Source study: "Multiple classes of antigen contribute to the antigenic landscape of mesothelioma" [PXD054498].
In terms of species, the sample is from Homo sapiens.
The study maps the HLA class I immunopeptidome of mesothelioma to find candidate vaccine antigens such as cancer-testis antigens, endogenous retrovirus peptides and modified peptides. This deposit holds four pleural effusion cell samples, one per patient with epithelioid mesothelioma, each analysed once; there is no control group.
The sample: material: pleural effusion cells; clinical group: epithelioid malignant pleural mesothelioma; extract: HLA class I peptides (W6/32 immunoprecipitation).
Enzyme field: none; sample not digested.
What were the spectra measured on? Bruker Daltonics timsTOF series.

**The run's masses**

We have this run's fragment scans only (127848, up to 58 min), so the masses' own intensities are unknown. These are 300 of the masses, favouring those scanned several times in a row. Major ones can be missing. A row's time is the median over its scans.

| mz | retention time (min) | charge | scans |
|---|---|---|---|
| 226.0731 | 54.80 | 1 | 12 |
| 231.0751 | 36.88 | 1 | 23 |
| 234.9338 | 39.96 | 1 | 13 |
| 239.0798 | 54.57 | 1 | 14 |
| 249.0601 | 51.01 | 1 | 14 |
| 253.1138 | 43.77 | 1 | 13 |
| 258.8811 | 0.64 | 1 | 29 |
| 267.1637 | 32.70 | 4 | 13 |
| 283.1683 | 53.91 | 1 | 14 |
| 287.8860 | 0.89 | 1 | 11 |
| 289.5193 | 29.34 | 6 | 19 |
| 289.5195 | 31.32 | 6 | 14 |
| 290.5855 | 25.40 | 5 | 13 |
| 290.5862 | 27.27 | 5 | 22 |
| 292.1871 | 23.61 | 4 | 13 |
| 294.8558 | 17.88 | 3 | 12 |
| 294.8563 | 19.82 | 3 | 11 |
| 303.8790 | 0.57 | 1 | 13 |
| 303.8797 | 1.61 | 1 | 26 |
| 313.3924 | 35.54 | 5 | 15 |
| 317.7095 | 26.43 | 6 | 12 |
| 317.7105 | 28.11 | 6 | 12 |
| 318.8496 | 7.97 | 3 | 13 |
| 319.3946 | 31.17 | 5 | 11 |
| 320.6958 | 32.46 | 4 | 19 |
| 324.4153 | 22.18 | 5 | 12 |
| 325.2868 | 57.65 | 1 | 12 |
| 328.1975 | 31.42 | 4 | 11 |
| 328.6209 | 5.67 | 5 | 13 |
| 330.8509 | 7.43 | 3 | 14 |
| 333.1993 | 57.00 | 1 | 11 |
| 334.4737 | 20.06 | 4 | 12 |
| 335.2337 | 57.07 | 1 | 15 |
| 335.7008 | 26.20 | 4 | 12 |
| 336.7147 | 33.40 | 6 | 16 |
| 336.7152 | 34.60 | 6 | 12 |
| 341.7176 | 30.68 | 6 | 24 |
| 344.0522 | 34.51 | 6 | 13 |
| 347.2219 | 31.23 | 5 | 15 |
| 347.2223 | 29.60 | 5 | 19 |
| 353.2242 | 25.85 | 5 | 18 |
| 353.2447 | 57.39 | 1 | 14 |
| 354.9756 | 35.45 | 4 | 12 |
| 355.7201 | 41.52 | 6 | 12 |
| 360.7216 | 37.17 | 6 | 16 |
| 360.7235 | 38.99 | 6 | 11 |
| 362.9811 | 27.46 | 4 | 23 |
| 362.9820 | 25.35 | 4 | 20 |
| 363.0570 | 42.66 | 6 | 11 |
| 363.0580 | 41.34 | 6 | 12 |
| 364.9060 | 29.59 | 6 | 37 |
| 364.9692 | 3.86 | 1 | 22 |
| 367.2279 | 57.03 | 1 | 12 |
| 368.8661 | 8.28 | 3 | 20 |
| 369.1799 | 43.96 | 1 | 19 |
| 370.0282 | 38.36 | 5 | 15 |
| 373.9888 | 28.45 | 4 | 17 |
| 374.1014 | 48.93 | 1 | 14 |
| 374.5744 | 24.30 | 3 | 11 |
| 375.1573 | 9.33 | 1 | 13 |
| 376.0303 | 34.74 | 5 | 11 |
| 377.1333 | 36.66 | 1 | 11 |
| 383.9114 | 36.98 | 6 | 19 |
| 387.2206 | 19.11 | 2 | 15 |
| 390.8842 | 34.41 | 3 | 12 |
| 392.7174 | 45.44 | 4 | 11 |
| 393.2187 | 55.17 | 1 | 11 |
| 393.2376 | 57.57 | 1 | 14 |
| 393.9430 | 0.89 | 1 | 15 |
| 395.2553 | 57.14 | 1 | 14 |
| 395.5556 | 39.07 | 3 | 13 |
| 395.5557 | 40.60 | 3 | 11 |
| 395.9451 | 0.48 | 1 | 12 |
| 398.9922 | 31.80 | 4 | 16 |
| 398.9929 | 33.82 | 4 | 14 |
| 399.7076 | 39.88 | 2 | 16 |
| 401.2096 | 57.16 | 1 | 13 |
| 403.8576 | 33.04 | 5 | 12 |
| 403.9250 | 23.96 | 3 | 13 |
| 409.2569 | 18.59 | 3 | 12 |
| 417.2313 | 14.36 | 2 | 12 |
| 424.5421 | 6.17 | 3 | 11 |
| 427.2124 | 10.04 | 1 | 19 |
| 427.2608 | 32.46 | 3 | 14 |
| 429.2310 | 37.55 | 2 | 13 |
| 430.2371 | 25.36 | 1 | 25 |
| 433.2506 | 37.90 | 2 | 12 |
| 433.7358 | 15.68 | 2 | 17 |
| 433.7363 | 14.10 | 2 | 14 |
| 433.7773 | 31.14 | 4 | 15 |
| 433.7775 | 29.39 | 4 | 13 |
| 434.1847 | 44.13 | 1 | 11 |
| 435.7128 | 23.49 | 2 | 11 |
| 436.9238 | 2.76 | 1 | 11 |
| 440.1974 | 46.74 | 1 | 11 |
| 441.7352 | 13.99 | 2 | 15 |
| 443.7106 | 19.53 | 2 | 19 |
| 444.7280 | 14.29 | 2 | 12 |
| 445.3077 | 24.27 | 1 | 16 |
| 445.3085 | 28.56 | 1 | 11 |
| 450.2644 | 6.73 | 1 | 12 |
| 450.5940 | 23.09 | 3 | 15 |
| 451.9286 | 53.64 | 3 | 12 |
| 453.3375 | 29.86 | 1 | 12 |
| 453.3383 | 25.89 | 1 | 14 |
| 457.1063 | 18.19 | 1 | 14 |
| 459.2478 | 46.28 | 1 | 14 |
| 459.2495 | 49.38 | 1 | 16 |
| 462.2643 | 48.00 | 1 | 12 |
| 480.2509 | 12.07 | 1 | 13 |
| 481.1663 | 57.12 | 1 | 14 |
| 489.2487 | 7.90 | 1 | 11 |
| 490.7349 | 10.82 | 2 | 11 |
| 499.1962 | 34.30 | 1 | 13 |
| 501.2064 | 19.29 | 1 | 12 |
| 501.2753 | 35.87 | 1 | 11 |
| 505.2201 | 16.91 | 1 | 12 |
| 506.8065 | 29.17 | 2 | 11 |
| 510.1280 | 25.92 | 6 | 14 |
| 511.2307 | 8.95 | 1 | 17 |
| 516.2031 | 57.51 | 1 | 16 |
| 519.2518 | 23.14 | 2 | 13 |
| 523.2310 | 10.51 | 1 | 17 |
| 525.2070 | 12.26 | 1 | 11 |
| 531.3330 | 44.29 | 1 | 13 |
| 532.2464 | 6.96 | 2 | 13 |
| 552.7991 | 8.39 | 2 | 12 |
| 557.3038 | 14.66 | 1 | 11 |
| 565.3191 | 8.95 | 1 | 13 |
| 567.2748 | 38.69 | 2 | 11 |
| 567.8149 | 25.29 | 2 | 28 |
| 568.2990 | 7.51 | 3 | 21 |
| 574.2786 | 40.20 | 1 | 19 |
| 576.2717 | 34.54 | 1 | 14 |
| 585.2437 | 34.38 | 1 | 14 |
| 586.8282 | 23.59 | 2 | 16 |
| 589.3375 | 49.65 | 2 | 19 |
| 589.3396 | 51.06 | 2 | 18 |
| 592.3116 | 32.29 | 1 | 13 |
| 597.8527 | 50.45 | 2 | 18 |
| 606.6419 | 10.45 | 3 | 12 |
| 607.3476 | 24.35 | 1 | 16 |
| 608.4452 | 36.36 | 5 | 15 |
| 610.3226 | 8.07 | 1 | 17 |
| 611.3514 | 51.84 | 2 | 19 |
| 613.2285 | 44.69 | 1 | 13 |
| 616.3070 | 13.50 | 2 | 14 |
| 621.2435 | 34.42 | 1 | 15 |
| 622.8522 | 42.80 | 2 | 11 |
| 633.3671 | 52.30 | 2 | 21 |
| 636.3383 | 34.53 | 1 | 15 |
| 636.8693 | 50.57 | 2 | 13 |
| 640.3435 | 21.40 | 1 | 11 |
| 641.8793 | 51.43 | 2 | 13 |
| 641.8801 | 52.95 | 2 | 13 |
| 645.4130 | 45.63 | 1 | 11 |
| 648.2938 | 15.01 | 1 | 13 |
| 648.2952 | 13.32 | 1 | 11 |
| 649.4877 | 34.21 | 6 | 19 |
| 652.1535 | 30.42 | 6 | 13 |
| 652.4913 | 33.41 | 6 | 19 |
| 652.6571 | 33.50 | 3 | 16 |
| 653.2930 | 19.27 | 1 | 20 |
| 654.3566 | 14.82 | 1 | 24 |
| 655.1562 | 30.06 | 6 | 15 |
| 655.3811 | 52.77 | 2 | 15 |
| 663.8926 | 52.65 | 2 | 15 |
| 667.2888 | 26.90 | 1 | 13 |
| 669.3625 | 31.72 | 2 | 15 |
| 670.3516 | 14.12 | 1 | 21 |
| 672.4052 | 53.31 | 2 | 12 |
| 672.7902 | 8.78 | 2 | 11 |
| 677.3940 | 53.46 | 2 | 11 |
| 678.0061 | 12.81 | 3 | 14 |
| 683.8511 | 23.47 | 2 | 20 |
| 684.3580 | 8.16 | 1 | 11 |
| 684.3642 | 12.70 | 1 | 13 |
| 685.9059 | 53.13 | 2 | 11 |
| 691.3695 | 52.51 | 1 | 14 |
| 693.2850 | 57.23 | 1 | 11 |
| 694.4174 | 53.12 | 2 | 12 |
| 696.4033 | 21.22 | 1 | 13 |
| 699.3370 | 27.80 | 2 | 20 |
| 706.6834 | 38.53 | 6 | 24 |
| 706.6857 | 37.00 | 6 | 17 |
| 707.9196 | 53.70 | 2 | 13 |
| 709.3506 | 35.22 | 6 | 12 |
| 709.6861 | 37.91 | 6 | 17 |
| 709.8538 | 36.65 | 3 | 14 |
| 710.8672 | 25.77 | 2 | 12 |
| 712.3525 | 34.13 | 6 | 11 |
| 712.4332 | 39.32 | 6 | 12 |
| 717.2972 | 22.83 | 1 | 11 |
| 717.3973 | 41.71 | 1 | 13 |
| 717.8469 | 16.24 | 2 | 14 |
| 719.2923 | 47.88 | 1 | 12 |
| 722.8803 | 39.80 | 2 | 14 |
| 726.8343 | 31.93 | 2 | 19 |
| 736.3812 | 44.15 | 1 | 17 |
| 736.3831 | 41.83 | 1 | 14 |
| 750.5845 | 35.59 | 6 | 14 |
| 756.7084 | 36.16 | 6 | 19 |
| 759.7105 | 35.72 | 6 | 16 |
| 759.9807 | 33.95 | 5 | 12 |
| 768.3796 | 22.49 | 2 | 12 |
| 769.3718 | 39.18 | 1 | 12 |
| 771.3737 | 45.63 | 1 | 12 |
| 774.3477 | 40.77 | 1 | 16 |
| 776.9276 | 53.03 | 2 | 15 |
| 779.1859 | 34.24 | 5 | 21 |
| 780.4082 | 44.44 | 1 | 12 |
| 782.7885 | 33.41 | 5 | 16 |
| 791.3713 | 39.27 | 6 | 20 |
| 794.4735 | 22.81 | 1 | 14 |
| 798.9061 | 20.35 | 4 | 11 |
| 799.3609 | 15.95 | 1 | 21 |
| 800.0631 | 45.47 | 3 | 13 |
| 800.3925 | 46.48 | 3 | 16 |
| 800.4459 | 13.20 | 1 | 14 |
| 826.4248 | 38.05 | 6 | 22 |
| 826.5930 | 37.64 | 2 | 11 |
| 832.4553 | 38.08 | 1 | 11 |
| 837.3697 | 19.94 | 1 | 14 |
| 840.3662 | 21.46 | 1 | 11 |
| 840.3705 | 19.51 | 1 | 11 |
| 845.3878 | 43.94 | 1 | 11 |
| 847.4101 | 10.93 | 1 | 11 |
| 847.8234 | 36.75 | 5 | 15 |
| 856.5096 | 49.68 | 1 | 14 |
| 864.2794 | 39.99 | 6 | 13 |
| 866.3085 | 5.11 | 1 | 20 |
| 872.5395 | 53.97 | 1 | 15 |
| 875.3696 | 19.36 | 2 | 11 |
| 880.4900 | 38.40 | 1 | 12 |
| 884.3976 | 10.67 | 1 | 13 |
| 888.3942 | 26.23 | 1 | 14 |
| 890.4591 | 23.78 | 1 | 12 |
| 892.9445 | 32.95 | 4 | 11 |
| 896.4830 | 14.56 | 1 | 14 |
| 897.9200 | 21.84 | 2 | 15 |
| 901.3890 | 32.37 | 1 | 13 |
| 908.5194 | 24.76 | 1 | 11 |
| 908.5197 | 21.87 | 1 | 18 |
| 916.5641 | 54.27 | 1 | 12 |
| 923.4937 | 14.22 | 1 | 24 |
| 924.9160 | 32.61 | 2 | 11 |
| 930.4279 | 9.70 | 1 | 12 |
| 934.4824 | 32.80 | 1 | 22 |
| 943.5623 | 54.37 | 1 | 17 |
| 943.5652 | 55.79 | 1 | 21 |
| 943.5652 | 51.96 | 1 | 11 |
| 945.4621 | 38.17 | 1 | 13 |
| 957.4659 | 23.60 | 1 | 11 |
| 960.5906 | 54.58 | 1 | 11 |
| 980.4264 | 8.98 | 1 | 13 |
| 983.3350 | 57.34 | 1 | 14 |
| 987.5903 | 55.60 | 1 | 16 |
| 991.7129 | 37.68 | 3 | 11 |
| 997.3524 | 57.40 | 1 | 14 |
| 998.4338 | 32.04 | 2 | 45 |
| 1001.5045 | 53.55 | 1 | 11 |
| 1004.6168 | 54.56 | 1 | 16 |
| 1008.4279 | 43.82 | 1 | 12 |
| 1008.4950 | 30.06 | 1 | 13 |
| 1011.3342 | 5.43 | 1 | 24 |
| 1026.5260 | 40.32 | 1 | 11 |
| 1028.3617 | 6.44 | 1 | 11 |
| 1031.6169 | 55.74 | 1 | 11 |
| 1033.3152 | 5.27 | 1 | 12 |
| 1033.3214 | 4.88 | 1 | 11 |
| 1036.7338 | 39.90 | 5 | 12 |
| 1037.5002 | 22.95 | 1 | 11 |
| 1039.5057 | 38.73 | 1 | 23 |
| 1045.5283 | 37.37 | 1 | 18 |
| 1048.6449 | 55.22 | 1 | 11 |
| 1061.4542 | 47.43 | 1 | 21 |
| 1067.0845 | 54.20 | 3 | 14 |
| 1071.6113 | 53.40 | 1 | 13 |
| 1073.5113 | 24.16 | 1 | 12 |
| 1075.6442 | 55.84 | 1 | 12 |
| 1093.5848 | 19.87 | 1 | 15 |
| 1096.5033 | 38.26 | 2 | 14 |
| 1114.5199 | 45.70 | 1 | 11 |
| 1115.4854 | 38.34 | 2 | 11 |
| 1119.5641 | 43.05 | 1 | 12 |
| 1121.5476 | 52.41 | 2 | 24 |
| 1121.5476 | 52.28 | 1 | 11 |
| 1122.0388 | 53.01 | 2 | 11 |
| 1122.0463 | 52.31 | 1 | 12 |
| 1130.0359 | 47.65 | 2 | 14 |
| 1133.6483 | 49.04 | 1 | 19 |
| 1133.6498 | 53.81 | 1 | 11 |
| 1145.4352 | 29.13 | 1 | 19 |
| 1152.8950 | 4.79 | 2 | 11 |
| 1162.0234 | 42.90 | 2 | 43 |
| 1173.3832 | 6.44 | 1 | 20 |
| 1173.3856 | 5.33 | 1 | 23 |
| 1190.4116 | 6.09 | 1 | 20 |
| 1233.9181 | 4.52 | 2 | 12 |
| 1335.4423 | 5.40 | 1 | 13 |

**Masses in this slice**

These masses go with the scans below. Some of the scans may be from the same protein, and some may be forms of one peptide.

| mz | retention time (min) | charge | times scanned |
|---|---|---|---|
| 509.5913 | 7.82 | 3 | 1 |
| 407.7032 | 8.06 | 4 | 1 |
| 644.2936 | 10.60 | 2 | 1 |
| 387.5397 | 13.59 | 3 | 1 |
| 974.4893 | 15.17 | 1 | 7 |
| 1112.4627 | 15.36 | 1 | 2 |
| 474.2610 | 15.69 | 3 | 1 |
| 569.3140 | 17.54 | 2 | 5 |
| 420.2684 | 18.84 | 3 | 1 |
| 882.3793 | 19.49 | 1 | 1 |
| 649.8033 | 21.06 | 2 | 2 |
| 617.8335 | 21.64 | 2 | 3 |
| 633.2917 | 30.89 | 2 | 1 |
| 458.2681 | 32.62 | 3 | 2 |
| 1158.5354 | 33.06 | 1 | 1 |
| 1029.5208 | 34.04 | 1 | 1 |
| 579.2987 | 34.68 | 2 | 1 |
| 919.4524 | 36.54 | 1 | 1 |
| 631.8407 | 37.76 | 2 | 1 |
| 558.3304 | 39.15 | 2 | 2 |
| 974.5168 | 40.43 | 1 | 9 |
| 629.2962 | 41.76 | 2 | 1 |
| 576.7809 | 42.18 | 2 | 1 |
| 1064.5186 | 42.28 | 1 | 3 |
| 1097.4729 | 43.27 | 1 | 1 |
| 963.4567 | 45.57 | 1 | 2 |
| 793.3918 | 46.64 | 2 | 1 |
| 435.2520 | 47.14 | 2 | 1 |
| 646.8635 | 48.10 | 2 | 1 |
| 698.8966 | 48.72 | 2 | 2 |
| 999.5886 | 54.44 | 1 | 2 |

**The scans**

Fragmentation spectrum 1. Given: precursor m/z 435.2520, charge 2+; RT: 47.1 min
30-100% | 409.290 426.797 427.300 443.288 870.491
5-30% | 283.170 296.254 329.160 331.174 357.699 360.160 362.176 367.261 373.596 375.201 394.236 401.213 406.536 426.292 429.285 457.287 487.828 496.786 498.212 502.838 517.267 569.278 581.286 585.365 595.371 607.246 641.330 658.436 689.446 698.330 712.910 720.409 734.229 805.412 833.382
Best match: unknown

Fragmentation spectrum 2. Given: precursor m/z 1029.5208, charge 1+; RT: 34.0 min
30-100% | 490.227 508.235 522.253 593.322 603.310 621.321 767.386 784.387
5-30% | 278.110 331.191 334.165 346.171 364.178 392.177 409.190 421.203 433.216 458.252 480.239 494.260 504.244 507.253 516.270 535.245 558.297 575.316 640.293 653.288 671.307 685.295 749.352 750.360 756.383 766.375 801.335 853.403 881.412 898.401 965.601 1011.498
Best match: VYTSGIYNI
Posterior probability: 99%
Runners-up: none found
Source protein: Tensin-1 (TNS1, Q9HBL0)
Peak labels:
- 278.110: YN internal
- 364.178: b3
- 409.190: y3
- 421.203: SGIY internal
- 433.216: b4-18
- 480.239: a5
- 490.227: b5-18
- 508.235: b5
- 593.322: a6
- 603.310: b6-18
- 621.321: b6
- 749.352: y7-18
- 750.360: y7-17
- 756.383: a7
- 766.375: b7-18
- 767.386: y7
- 784.387: b7
- 881.412: b8-17
- 898.401: b8
- 1011.498: precursor-18

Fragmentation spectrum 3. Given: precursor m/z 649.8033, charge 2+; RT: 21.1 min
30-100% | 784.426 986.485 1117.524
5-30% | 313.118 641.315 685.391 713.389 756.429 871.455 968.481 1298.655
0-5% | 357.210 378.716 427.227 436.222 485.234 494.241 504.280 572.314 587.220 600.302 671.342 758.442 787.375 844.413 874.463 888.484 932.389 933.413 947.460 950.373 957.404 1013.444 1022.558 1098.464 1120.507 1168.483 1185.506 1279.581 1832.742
Best match: LSRENLASDMY
Posterior probability: 99%
Runners-up: none found
Source protein: La-related protein 4B (LARP4B, Q92615)
Peak labels:
- 313.118: y2
- 427.227: b8-18^2+
- 436.222: b8^2+
- 485.234: b9-17^2+
- 572.314: a5
- 600.302: b5
- 685.391: a6
- 713.389: b6
- 756.429: a7
- 784.426: b7
- 871.455: b8
- 968.481: b9-18
- 986.485: b9
- 1098.464: y9
- 1117.524: b10
- 1168.483: y10-17
- 1185.506: y10

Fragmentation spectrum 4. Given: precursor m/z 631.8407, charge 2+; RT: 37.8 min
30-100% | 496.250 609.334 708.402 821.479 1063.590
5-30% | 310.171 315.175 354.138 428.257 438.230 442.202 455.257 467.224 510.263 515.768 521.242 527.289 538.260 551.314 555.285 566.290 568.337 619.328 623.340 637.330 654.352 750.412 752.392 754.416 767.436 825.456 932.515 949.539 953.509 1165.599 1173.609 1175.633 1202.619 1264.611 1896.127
Best match: AQNQLVIWKY
Posterior probability: 99%
Runners-up: none found
Source protein: Cell division cycle protein 20 homolog (CDC20, Q12834)
Peak labels:
- 310.171: y2
- 315.175: WK internal
- 428.257: IWK internal
- 442.202: b4
- 455.257: NQLV internal
- 496.250: y3
- 527.289: a5
- 538.260: b5-17
- 555.285: b5
- 609.334: y4
- 623.340: precursor-17^2+
- 637.330: b6-17
- 654.352: b6
- 708.402: y5
- 750.412: b7-17
- 767.436: b7
- 821.479: y6
- 932.515: y7-17
- 949.539: y7
- 953.509: b8
- 1063.590: y8

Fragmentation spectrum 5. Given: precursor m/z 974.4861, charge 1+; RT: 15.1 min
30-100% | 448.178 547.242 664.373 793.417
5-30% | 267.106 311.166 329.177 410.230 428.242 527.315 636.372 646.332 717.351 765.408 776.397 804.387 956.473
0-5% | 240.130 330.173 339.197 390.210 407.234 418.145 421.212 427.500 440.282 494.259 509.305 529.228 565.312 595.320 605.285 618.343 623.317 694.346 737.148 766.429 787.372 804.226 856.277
Best match: AVSAVVHEY
Posterior probability: 99%
Runners-up: none found
Source protein: Sterol O-acyltransferase 1 (SOAT1, P35610)
Peak labels:
- 267.106: HE internal
- 311.166: b4-18
- 329.177: b4
- 407.234: AVVH internal
- 410.230: b5-18
- 428.242: b5
- 448.178: y3
- 509.305: b6-18
- 527.315: b6
- 529.228: y4-18
- 547.242: y4
- 636.372: a7
- 646.332: y5
- 664.373: b7
- 717.351: y6
- 793.417: b8
- 804.387: y7
- 956.473: precursor-18

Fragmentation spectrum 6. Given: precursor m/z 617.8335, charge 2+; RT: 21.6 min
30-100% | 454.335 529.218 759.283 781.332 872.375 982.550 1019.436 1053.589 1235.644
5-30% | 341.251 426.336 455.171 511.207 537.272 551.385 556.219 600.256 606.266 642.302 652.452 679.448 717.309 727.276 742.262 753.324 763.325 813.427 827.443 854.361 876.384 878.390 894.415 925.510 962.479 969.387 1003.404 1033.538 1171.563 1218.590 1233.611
Best match: KVILPQTSDAY
Posterior probability: 99%
Runners-up: none found
Source protein: Adhesion G-protein coupled receptor G6 (ADGRG6, Q86SQ4)
Peak labels:
- 341.251: b3
- 426.336: a4
- 454.335: b4
- 455.171: y4
- 529.218: PQTSD internal
- 551.385: b5
- 556.219: y5
- 600.256: PQTSDA internal
- 679.448: b6
- 763.325: y7-18
- 781.332: y7
- 894.415: y8
- 982.550: b9
- 1053.589: b10

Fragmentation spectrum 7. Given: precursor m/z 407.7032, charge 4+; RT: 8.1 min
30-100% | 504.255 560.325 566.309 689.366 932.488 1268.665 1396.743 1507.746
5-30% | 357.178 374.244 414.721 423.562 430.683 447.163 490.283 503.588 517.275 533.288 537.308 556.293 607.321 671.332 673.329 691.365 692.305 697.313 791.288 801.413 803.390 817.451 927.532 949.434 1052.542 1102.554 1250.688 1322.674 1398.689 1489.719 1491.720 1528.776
Best match: TEEHSLNKEARKW
Posterior probability: 95%
Runners-up: none found
Source protein: F-BAR and double SH3 domains protein 2 (FCHSD2, O94868)
Peak labels:
- 357.178: EAR internal
- 423.562: y10^3+
- 560.325: y4
- 566.309: y9^2+
- 689.366: y5
- 697.313: b6
- 817.451: y6
- 1268.665: y10

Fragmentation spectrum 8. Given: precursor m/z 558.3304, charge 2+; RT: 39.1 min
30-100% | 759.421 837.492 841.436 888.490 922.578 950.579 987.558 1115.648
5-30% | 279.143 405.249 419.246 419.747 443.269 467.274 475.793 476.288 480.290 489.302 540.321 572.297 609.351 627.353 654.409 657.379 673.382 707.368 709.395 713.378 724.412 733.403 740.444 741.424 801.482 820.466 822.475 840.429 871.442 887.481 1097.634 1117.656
Best match: KWKPSPLLF
Posterior probability: 99%
Runners-up: none found
Source protein: Adhesion G-protein coupled receptor G6 (ADGRG6, Q86SQ4)
Peak labels:
- 419.246: b7^2+
- 443.269: b3
- 467.274: b8-17^2+
- 475.793: b8^2+
- 489.302: y4
- 540.321: b4
- 609.351: b5-18
- 627.353: b5
- 673.382: y6
- 707.368: b6-17
- 724.412: b6
- 801.482: y7
- 820.466: b7-17
- 837.492: b7
- 922.578: a8
- 950.579: b8
- 987.558: y8
- 1115.648: precursor

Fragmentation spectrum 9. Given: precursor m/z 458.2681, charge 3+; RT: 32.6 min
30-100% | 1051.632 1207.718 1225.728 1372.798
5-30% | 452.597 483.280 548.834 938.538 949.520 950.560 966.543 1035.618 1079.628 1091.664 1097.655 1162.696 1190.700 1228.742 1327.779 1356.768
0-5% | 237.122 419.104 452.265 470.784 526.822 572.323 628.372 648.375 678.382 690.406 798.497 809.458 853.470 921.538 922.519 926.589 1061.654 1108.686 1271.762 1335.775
Best match: TYIRRYILKF
Posterior probability: 99%
Runners-up: none found
Source protein: Adhesion G-protein coupled receptor G6 (ADGRG6, Q86SQ4)
Peak labels:
- 237.122: a2
- 452.265: precursor-18^3+
- 452.597: precursor-17^3+
- 690.406: b5
- 853.470: b6
- 938.538: a7
- 949.520: b7-17
- 966.543: b7
- 1051.632: a8
- 1079.628: b8
- 1091.664: y8-17
- 1108.686: y8
- 1190.700: b9-17
- 1207.718: b9
- 1271.762: y9
- 1372.798: precursor

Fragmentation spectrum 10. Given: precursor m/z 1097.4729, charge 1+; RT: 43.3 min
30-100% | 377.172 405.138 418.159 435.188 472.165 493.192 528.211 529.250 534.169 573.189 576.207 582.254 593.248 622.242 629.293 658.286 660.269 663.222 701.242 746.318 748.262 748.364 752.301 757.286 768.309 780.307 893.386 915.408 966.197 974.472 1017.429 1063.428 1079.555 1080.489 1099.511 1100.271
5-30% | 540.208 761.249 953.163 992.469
Best match: FESDSDVLW
Posterior probability: 85%
Runners-up: VM[+15.9949]MDLTGEVS [5%]
More than one sequence is compatible with the scan.
Source protein: Myelin regulatory factor (MYRF, Q9Y2G1)
Peak labels (first sequence):
- 663.222: b6-18
- 752.301: a7
- 780.307: b7
- 893.386: b8
- 1080.489: precursor-17

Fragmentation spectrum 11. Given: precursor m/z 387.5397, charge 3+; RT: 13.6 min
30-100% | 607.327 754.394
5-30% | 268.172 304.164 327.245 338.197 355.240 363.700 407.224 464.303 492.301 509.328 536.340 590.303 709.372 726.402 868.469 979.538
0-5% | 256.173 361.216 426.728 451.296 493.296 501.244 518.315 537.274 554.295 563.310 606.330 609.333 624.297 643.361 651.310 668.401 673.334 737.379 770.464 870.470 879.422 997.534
Best match: RVVHDFPKY
Posterior probability: 99%
Runners-up: none found
Source protein: STE20-related kinase adapter protein alpha (STRADA, Q7RTN6)
Peak labels:
- 256.173: b2
- 304.164: b5^2+
- 327.245: a3
- 355.240: b3
- 407.224: y3
- 464.303: a4
- 492.301: b4
- 493.296: b4 iso1
- 537.274: y4-17
- 554.295: y4
- 590.303: b5-17
- 607.327: b5
- 651.310: y5-18
- 726.402: a6
- 737.379: b6-17
- 754.394: b6
- 979.538: b8

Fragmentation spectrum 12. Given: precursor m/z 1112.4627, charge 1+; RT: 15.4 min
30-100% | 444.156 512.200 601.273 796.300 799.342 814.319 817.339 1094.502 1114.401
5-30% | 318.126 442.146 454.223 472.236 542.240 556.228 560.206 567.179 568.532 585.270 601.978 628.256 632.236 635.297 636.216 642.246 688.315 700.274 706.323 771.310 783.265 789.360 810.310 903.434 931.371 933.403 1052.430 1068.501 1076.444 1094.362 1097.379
Best match: GEVSVESENY
Posterior probability: 99%
Runners-up: none found
Source protein: Nuclear autoantigenic sperm protein (NASP, P49321)
Peak labels:
- 454.223: b5-18
- 472.236: b5
- 512.200: y4
- 601.273: b6
- 688.315: b7
- 789.360: a8
- 799.342: b8-18
- 810.310: y7-17
- 817.339: b8
- 931.371: b9
- 1094.502: precursor-18

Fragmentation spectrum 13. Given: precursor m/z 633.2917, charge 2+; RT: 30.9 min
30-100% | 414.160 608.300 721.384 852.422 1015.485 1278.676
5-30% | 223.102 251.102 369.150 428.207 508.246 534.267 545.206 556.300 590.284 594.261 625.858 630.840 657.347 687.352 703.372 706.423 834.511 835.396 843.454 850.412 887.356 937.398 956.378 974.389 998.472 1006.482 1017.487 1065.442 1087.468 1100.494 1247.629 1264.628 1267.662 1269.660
Best match: SYYMIGEQKF
Posterior probability: 99%
Runners-up: none found
Source protein: Nicotinamide N-methyltransferase (NNMT, P40261)
Peak labels:
- 251.102: b2
- 414.160: b3
- 428.207: IGEQ internal
- 508.246: y8^2+
- 545.206: b4
- 590.284: y5-18
- 608.300: y5
- 703.372: y6-18
- 721.384: y6
- 835.396: y7-17
- 852.422: y7
- 1015.485: y8
- 1100.494: b9

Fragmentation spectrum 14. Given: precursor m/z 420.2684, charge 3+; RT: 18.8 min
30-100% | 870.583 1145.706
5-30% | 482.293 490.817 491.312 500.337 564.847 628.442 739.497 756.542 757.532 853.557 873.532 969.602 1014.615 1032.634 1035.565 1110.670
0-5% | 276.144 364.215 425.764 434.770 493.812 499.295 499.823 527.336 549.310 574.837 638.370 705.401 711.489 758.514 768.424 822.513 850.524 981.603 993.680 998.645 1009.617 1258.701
Best match: IFQNKKRVLL
Posterior probability: 99%
Runners-up: none found
Source protein: Small ribosomal subunit protein uS17 (RPS11, P62280)
Peak labels:
- 491.312: y8-17^2+
- 499.295: b8-17^2+
- 499.823: y8^2+
- 527.336: NKKR internal
- 564.847: y9-17^2+
- 628.442: y5
- 756.542: y6
- 853.557: y7-17
- 870.583: y7
- 981.603: y8-17
- 998.645: y8
- 1014.615: b8
- 1110.670: b9-17
- 1145.706: y9

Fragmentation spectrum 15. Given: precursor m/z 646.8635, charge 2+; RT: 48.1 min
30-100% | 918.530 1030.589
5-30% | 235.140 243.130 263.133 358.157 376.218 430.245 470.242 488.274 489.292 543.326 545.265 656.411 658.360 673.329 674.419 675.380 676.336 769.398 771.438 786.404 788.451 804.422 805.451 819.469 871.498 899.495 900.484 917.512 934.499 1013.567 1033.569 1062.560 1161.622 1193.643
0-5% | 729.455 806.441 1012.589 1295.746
Best match: VYILKGMIDQI
Posterior probability: 99%
Runners-up: none found
Source protein: Mis18-binding protein 1 (MIS18BP1, Q6P0N0)
Peak labels:
- 235.140: a2
- 243.130: y2-17
- 263.133: b2
- 358.157: y3-17
- 376.218: b3
- 430.245: LKGM internal
- 470.242: y4-18
- 488.274: y4
- 489.292: b4
- 656.411: b6-18
- 674.419: b6
- 676.336: y6
- 786.404: y7-18
- 788.451: b7-17
- 804.422: y7
- 805.451: b7
- 806.441: b7 iso1
- 899.495: y8-18
- 900.484: y8-17
- 917.512: y8
- 918.530: b8
- 1012.589: y9-18
- 1013.567: y9-17
- 1030.589: y9
- 1033.569: b9
- 1161.622: b10
- 1193.643: y10

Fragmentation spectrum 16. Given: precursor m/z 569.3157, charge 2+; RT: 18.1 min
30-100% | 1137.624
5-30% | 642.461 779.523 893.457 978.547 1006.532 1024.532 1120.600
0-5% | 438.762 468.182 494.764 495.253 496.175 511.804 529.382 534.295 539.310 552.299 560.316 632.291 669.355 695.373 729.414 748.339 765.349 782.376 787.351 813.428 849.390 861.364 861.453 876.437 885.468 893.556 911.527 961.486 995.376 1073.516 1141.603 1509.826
Best match: DENHLRKLL
Posterior probability: 99%
Runners-up: none found
Source protein: Interferon-induced protein 44-like (IFI44L, Q53G44)
Peak labels:
- 438.762: y7-17^2+
- 468.182: a4
- 494.764: b8-18^2+
- 495.253: b8-17^2+
- 496.175: b4
- 511.804: y8^2+
- 529.382: y4
- 560.316: precursor-18^2+
- 642.461: y5
- 748.339: b6-17
- 765.349: b6
- 779.523: y6
- 876.437: b7-17
- 893.457: b7
- 893.556: y7
- 978.547: a8
- 1006.532: b8
- 1137.624: precursor

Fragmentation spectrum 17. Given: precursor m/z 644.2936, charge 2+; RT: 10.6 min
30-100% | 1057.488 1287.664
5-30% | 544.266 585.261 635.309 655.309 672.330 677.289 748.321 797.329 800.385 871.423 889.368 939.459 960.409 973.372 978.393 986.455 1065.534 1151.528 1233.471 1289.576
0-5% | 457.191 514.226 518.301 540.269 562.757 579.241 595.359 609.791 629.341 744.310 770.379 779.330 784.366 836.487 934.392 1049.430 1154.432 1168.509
Best match: TEADAQQAYKY
Posterior probability: 99%
Runners-up: none found
Source protein: La-related protein 4B (LARP4B, Q92615)
Peak labels:
- 544.266: y4
- 585.261: y10-17^2+
- 655.309: y5-17
- 672.330: y5
- 744.310: b7
- 797.329: b8-18
- 800.385: y6
- 871.423: y7
- 960.409: b9-18
- 986.455: y8
- 1057.488: y9
- 1168.509: y10-18

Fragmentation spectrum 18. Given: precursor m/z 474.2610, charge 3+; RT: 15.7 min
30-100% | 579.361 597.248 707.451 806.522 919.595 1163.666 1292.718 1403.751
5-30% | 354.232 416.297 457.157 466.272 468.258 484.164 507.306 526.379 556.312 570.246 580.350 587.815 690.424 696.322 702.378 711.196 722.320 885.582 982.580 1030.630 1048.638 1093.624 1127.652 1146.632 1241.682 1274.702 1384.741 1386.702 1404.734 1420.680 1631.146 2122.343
Best match: QEDELVKIRKY
Posterior probability: 99%
Runners-up: none found
Source protein: Formin-1 (FMN1, Q68DA7)
Peak labels:
- 354.232: y5^2+
- 466.272: y3
- 468.258: precursor-18^3+
- 484.164: b4-18
- 526.379: KIRK internal
- 556.312: b9^2+
- 579.361: y4
- 597.248: b5-18
- 690.424: y5-17
- 696.322: b6-18
- 707.451: y5
- 806.522: y6
- 919.595: y7
- 1030.630: y8-18
- 1048.638: y8
- 1093.624: b9-18
- 1146.632: y9-17
- 1163.666: y9
- 1274.702: y10-18
- 1292.718: y10

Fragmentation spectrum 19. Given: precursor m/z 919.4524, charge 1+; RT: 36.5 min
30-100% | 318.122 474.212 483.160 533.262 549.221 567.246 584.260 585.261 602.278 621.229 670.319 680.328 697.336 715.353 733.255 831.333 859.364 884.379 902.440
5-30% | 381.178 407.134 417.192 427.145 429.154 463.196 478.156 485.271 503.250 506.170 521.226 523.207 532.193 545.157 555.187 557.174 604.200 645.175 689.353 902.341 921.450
Best match: TESVGQLW
Posterior probability: 99%
Runners-up: none found
Source protein: Terminal uridylyltransferase 7 (TUT7, Q5VYS8)
Peak labels:
- 318.122: b3
- 417.192: b4
- 474.212: b5
- 503.250: y4
- 584.260: b6-18
- 689.353: y6
- 697.336: b7-18
- 715.353: b7

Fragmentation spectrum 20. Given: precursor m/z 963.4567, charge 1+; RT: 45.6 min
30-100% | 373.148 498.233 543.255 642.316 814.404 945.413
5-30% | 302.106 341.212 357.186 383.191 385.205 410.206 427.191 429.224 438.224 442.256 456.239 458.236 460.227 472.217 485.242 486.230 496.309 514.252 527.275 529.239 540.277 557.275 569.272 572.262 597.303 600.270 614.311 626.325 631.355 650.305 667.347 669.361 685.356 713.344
Best match: AWDIGVATM
Posterior probability: 95%
Runners-up: none found
Source protein: Peptidyl-prolyl cis-trans isomerase FKBP5 (FKBP5, Q13451)
Peak labels:
- 341.212: IGVA internal
- 373.148: b3
- 385.205: DIGV internal
- 458.236: a4
- 460.227: y5-18
- 472.217: WDIG internal
- 486.230: b4
- 543.255: b5
- 642.316: b6
- 685.356: a7
- 713.344: b7
- 814.404: b8

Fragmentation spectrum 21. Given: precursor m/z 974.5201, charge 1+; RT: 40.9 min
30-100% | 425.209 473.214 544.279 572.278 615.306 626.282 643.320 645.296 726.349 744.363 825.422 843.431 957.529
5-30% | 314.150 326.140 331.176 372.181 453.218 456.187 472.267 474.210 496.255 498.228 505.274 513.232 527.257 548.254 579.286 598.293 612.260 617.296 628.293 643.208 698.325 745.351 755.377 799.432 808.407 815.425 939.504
Best match: FPNNVATVL
Posterior probability: 98%
Runners-up: none found
Source protein: MFS-type transporter SLC18B1 (SLC18B1, Q6NT16)
Peak labels:
- 326.140: PNN internal
- 331.176: a3
- 425.209: PNNV internal
- 456.187: b4-17
- 473.214: b4
- 474.210: b4 iso1
- 496.255: PNNVA internal
- 544.279: a5
- 572.278: b5
- 626.282: b6-17
- 643.320: b6
- 726.349: b7-18
- 744.363: b7
- 815.425: a8
- 825.422: b8-18
- 843.431: b8

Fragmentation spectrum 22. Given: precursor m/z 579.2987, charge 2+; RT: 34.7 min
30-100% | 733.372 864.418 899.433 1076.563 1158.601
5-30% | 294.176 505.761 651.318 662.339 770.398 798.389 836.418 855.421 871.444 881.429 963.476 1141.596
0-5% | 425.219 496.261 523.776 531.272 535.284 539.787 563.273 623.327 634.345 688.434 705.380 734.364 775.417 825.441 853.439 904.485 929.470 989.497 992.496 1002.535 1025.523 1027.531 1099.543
Best match: RWGYVAMKF
Posterior probability: 99%
Runners-up: none found
Source protein: Sterol O-acyltransferase 1 (SOAT1, P35610)
Peak labels:
- 294.176: y2
- 425.219: y3
- 496.261: y4
- 563.273: b4
- 634.345: a5
- 662.339: b5
- 705.380: a6
- 733.372: b6
- 734.364: b6 iso1
- 798.389: y7-17
- 836.418: a7
- 864.418: b7
- 992.496: b8
Probable second peptide in the scan: RPYSFFTKL [z=2] - b5 651.318, b7 899.433, y8 1002.535, b8 1027.531

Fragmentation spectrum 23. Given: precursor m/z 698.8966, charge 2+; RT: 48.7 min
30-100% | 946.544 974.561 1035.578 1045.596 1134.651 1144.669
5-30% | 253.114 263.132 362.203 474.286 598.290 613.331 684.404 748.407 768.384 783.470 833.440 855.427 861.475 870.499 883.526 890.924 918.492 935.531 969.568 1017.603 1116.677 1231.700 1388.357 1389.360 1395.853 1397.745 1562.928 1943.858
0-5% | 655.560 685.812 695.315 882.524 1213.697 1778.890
Best match: VYVTERIIAVSF
Posterior probability: 99%
Runners-up: none found
Source protein: Tensin-1 (TNS1, Q9HBL0)
Peak labels:
- 253.114: y2
- 263.132: b2
- 362.203: b3
- 748.407: b6
- 861.475: b7
- 974.561: b8
- 1017.603: a9
- 1035.578: y9
- 1045.596: b9
- 1116.677: a10
- 1134.651: y10
- 1144.669: b10
- 1213.697: b11-18
- 1231.700: b11

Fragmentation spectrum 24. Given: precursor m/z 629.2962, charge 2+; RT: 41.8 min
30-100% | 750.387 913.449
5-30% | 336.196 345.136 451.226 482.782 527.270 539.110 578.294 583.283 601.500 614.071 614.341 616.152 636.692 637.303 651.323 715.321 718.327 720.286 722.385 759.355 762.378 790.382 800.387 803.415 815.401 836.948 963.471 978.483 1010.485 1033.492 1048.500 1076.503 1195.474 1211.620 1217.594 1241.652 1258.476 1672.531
Best match: VVHDWLYYY
Posterior probability: 99%
Runners-up: none found
Source protein: Sterol O-acyltransferase 1 (SOAT1, P35610)
Peak labels:
- 336.196: b3
- 451.226: b4
- 637.303: b5
- 722.385: a6
- 750.387: b6
- 913.449: b7
- 1076.503: b8

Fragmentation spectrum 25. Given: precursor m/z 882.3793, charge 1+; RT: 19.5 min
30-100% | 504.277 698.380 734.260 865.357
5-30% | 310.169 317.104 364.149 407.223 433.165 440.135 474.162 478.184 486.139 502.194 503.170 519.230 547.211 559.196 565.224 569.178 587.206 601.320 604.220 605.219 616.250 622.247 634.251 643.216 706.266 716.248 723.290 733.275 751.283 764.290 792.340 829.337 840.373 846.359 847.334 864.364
Best match: TFDNSGEL
Posterior probability: 99%
Runners-up: none found
Source protein: Endonuclease domain-containing 1 protein (ENDOD1, O94919)
Peak labels:
- 317.104: DNS internal
- 364.149: b3
- 478.184: b4
- 502.194: y5-17
- 519.230: y5
- 547.211: b5-18
- 565.224: b5
- 604.220: b6-18
- 605.219: b6-17
- 616.250: y6-18
- 622.247: b6
- 634.251: y6
- 723.290: a7
- 733.275: b7-18
- 734.260: b7-17
- 751.283: b7
- 764.290: y7-17
- 864.364: precursor-18
- 865.357: precursor-17

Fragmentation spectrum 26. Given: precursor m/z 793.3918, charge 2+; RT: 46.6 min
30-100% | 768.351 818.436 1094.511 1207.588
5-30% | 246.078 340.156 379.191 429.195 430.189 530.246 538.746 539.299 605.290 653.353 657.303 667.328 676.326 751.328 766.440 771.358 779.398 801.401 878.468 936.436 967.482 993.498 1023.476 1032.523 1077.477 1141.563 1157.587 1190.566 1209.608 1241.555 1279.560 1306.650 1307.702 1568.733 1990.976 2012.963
Best match: AELDPNQPASAIVNF
Posterior probability: 99%
Runners-up: none found
Source protein: Tensin-1 (TNS1, Q9HBL0)
Peak labels:
- 340.156: PNQ internal
- 379.191: y3
- 429.195: b4
- 751.328: b7-17
- 768.351: b7
- 801.401: y8-17
- 818.436: y8
- 936.436: b9
- 1023.476: b10
- 1077.477: b11-17
- 1094.511: b11
- 1157.587: y11
- 1190.566: b12-17
- 1207.588: b12
- 1306.650: b13

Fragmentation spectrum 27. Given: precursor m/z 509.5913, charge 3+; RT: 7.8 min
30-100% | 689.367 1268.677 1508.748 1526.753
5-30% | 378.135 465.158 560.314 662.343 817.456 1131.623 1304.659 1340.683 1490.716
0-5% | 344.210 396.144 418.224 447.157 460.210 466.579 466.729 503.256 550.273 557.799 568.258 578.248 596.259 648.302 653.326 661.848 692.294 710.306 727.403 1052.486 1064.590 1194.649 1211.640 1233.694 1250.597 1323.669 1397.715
Relative to scan 7, this peptide measures about 101.03 Da lighter. The peaks in common include that scan's y4, y5, y6 and y10.
Best match: EEHSLNKEARKW
Posterior probability: 99%
Runners-up: none found
Source protein: F-BAR and double SH3 domains protein 2 (FCHSD2, O94868)
Peak labels:
- 378.135: b3-18
- 396.144: b3
- 465.158: b4-18
- 466.579: y11^3+
- 557.799: y9-17^2+
- 560.314: y4
- 578.248: b5-18
- 596.259: b5
- 653.326: b11-17^2+
- 661.848: b11^2+
- 689.367: y5
- 692.294: b6-18
- 710.306: b6
- 817.456: y6
- 1131.623: y9
- 1268.677: y10
- 1304.659: b11-18
- 1397.715: y11
- 1526.753: precursor

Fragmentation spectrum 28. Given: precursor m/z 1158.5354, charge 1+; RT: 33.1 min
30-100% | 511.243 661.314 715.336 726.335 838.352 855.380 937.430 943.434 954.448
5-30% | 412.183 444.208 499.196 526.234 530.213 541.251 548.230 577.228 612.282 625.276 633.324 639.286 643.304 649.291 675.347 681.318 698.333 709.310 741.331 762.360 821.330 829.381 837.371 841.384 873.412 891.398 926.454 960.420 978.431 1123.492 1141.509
Best match: SELNPNAEVW
Posterior probability: 99%
Runners-up: none found
Source protein: La-related protein 4B (LARP4B, Q92615)
Peak labels:
- 412.183: PNAE internal
- 444.208: b4
- 511.243: PNAEV internal
- 698.333: a7
- 709.310: b7-17
- 715.336: y6
- 726.335: b7
- 829.381: y7
- 837.371: b8-18
- 838.352: b8-17
- 855.380: b8
- 926.454: a9
- 937.430: b9-17
- 954.448: b9
- 1141.509: precursor-17

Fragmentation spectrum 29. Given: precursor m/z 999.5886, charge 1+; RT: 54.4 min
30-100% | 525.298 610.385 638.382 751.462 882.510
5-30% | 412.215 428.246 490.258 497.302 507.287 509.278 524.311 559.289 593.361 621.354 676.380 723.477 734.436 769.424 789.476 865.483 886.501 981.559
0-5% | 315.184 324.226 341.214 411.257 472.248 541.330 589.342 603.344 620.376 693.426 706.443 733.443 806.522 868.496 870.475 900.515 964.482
Best match: IPISNILMV
Posterior probability: 99%
Runners-up: none found
Source protein: Interferon-induced protein 44-like (IFI44L, Q53G44)
Peak labels:
- 324.226: b3
- 341.214: NIL internal
- 411.257: b4
- 412.215: PISN internal
- 428.246: ISNI internal
- 497.302: a5
- 507.287: b5-18
- 525.298: b5
- 589.342: y5
- 610.385: a6
- 620.376: b6-18
- 621.354: b6-17
- 638.382: b6
- 676.380: y6
- 723.477: a7
- 733.443: b7-18
- 734.436: b7-17
- 751.462: b7
- 865.483: b8-17
- 868.496: y8-18
- 882.510: b8
- 886.501: y8
- 981.559: precursor-18

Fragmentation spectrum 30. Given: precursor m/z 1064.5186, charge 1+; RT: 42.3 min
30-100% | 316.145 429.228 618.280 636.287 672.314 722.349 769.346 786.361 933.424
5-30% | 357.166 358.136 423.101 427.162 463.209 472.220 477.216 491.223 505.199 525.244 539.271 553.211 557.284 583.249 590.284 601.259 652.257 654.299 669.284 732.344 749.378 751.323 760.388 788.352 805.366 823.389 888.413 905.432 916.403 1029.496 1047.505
Best match: SEVLQDNFL
Posterior probability: 99%
Runners-up: none found
Source protein: Interferon-induced protein 44-like (IFI44L, Q53G44)
Peak labels:
- 316.145: b3
- 358.136: QDN internal
- 429.228: b4
- 491.223: y4-17
- 505.199: QDNF internal
- 539.271: b5-18
- 557.284: b5
- 618.280: y5-18
- 636.287: y5
- 654.299: b6-18
- 672.314: b6
- 732.344: y6-17
- 749.378: y6
- 769.346: b7-17
- 786.361: b7
- 905.432: a8
- 916.403: b8-17
- 933.424: b8
- 1047.505: precursor-17

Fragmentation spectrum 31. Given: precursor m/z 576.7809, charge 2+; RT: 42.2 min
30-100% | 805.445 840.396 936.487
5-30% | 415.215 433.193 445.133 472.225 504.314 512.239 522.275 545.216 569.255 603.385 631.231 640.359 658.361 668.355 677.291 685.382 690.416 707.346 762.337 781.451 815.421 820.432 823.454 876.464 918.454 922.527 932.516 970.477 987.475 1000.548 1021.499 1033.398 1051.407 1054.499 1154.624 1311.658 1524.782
Best match: SEMDSVLMKI
Posterior probability: 99%
Runners-up: none found
Source protein: GPI ethanolamine phosphate transferase 2, catalytic subunit (PIGG, Q5H8A4)
Peak labels:
- 415.215: DSVL internal
- 445.133: b4-18
- 504.314: y4
- 603.385: y5
- 631.231: b6-18
- 690.416: y6
- 762.337: b7
- 805.445: y7
- 918.454: y8-18
- 936.487: y8

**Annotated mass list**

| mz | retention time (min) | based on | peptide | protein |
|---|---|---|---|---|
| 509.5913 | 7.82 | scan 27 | EEHSLNKEARKW | FCHSD2 |
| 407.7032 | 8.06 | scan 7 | TEEHSLNKEARKW | FCHSD2 |
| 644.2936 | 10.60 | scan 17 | TEADAQQAYKY | LARP4B |
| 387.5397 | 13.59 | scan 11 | RVVHDFPKY | STRADA |
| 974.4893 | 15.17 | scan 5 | AVSAVVHEY | SOAT1 |
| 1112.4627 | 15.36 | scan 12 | GEVSVESENY | NASP |
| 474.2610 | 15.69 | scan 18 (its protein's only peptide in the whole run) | QEDELVKIRKY | FMN1 (rests on one peptide) |
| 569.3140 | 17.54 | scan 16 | DENHLRKLL | IFI44L |
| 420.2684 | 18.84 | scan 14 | IFQNKKRVLL | RPS11 |
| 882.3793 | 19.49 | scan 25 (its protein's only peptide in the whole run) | TFDNSGEL | ENDOD1 (rests on one peptide) |
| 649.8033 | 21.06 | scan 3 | LSRENLASDMY | LARP4B |
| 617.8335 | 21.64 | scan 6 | KVILPQTSDAY | ADGRG6 |
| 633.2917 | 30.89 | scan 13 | SYYMIGEQKF | NNMT |
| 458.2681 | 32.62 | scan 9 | TYIRRYILKF | ADGRG6 |
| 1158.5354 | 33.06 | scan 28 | SELNPNAEVW | LARP4B |
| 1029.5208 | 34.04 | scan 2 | VYTSGIYNI | TNS1 |
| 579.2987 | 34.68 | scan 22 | RWGYVAMKF | SOAT1 |
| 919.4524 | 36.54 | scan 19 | TESVGQLW | TUT7 |
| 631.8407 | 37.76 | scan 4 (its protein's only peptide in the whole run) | AQNQLVIWKY | CDC20 (rests on one peptide) |
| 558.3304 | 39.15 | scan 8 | KWKPSPLLF | ADGRG6 |
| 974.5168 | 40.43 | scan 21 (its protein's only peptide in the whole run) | FPNNVATVL | SLC18B1 (rests on one peptide) |
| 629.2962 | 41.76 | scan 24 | VVHDWLYYY | SOAT1 |
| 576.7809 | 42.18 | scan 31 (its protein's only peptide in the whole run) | SEMDSVLMKI | PIGG (rests on one peptide) |
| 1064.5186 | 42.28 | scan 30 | SEVLQDNFL | IFI44L |
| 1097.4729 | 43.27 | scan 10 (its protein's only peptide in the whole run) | FESDSDVLW | MYRF (rests on one peptide) |
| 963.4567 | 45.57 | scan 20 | AWDIGVATM | FKBP5 |
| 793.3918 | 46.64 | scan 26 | AELDPNQPASAIVNF | TNS1 |
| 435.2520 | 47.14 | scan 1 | unlabelled | - |
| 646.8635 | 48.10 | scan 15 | VYILKGMIDQI | MIS18BP1 |
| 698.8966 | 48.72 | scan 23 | VYVTERIIAVSF | TNS1 |
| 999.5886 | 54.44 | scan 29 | IPISNILMV | IFI44L |

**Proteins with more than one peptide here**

- Scans 2, 23 and 26: 3 peptides of Tensin-1 (TNS1, Q9HBL0). These scans cover residues 141-152, 341-349 and 1813-1827 of its 1839 residues.
- Scans 3, 17 and 28: 3 peptides of La-related protein 4B (LARP4B, Q92615). These scans cover residues 54-63, 168-178 and 281-291 of its 738 residues.
- Scans 5, 22 and 24: 3 peptides of Sterol O-acyltransferase 1 (SOAT1, P35610). These scans cover residues 319-327, 423-431 and 454-462 of its 550 residues.
- Scans 6, 8 and 9: 3 peptides of Adhesion G-protein coupled receptor G6 (ADGRG6, Q86SQ4). These scans cover residues 14-22, 157-167 and 965-974 of its 1221 residues.
- Scans 7 and 27: 2 peptides of F-BAR and double SH3 domains protein 2 (FCHSD2, O94868). These scans cover residues 319-331 of its 740 residues.
- Scans 16, 29 and 30: 3 peptides of Interferon-induced protein 44-like (IFI44L, Q53G44). These scans cover residues 11-19, 364-372 and 393-401 of its 452 residues.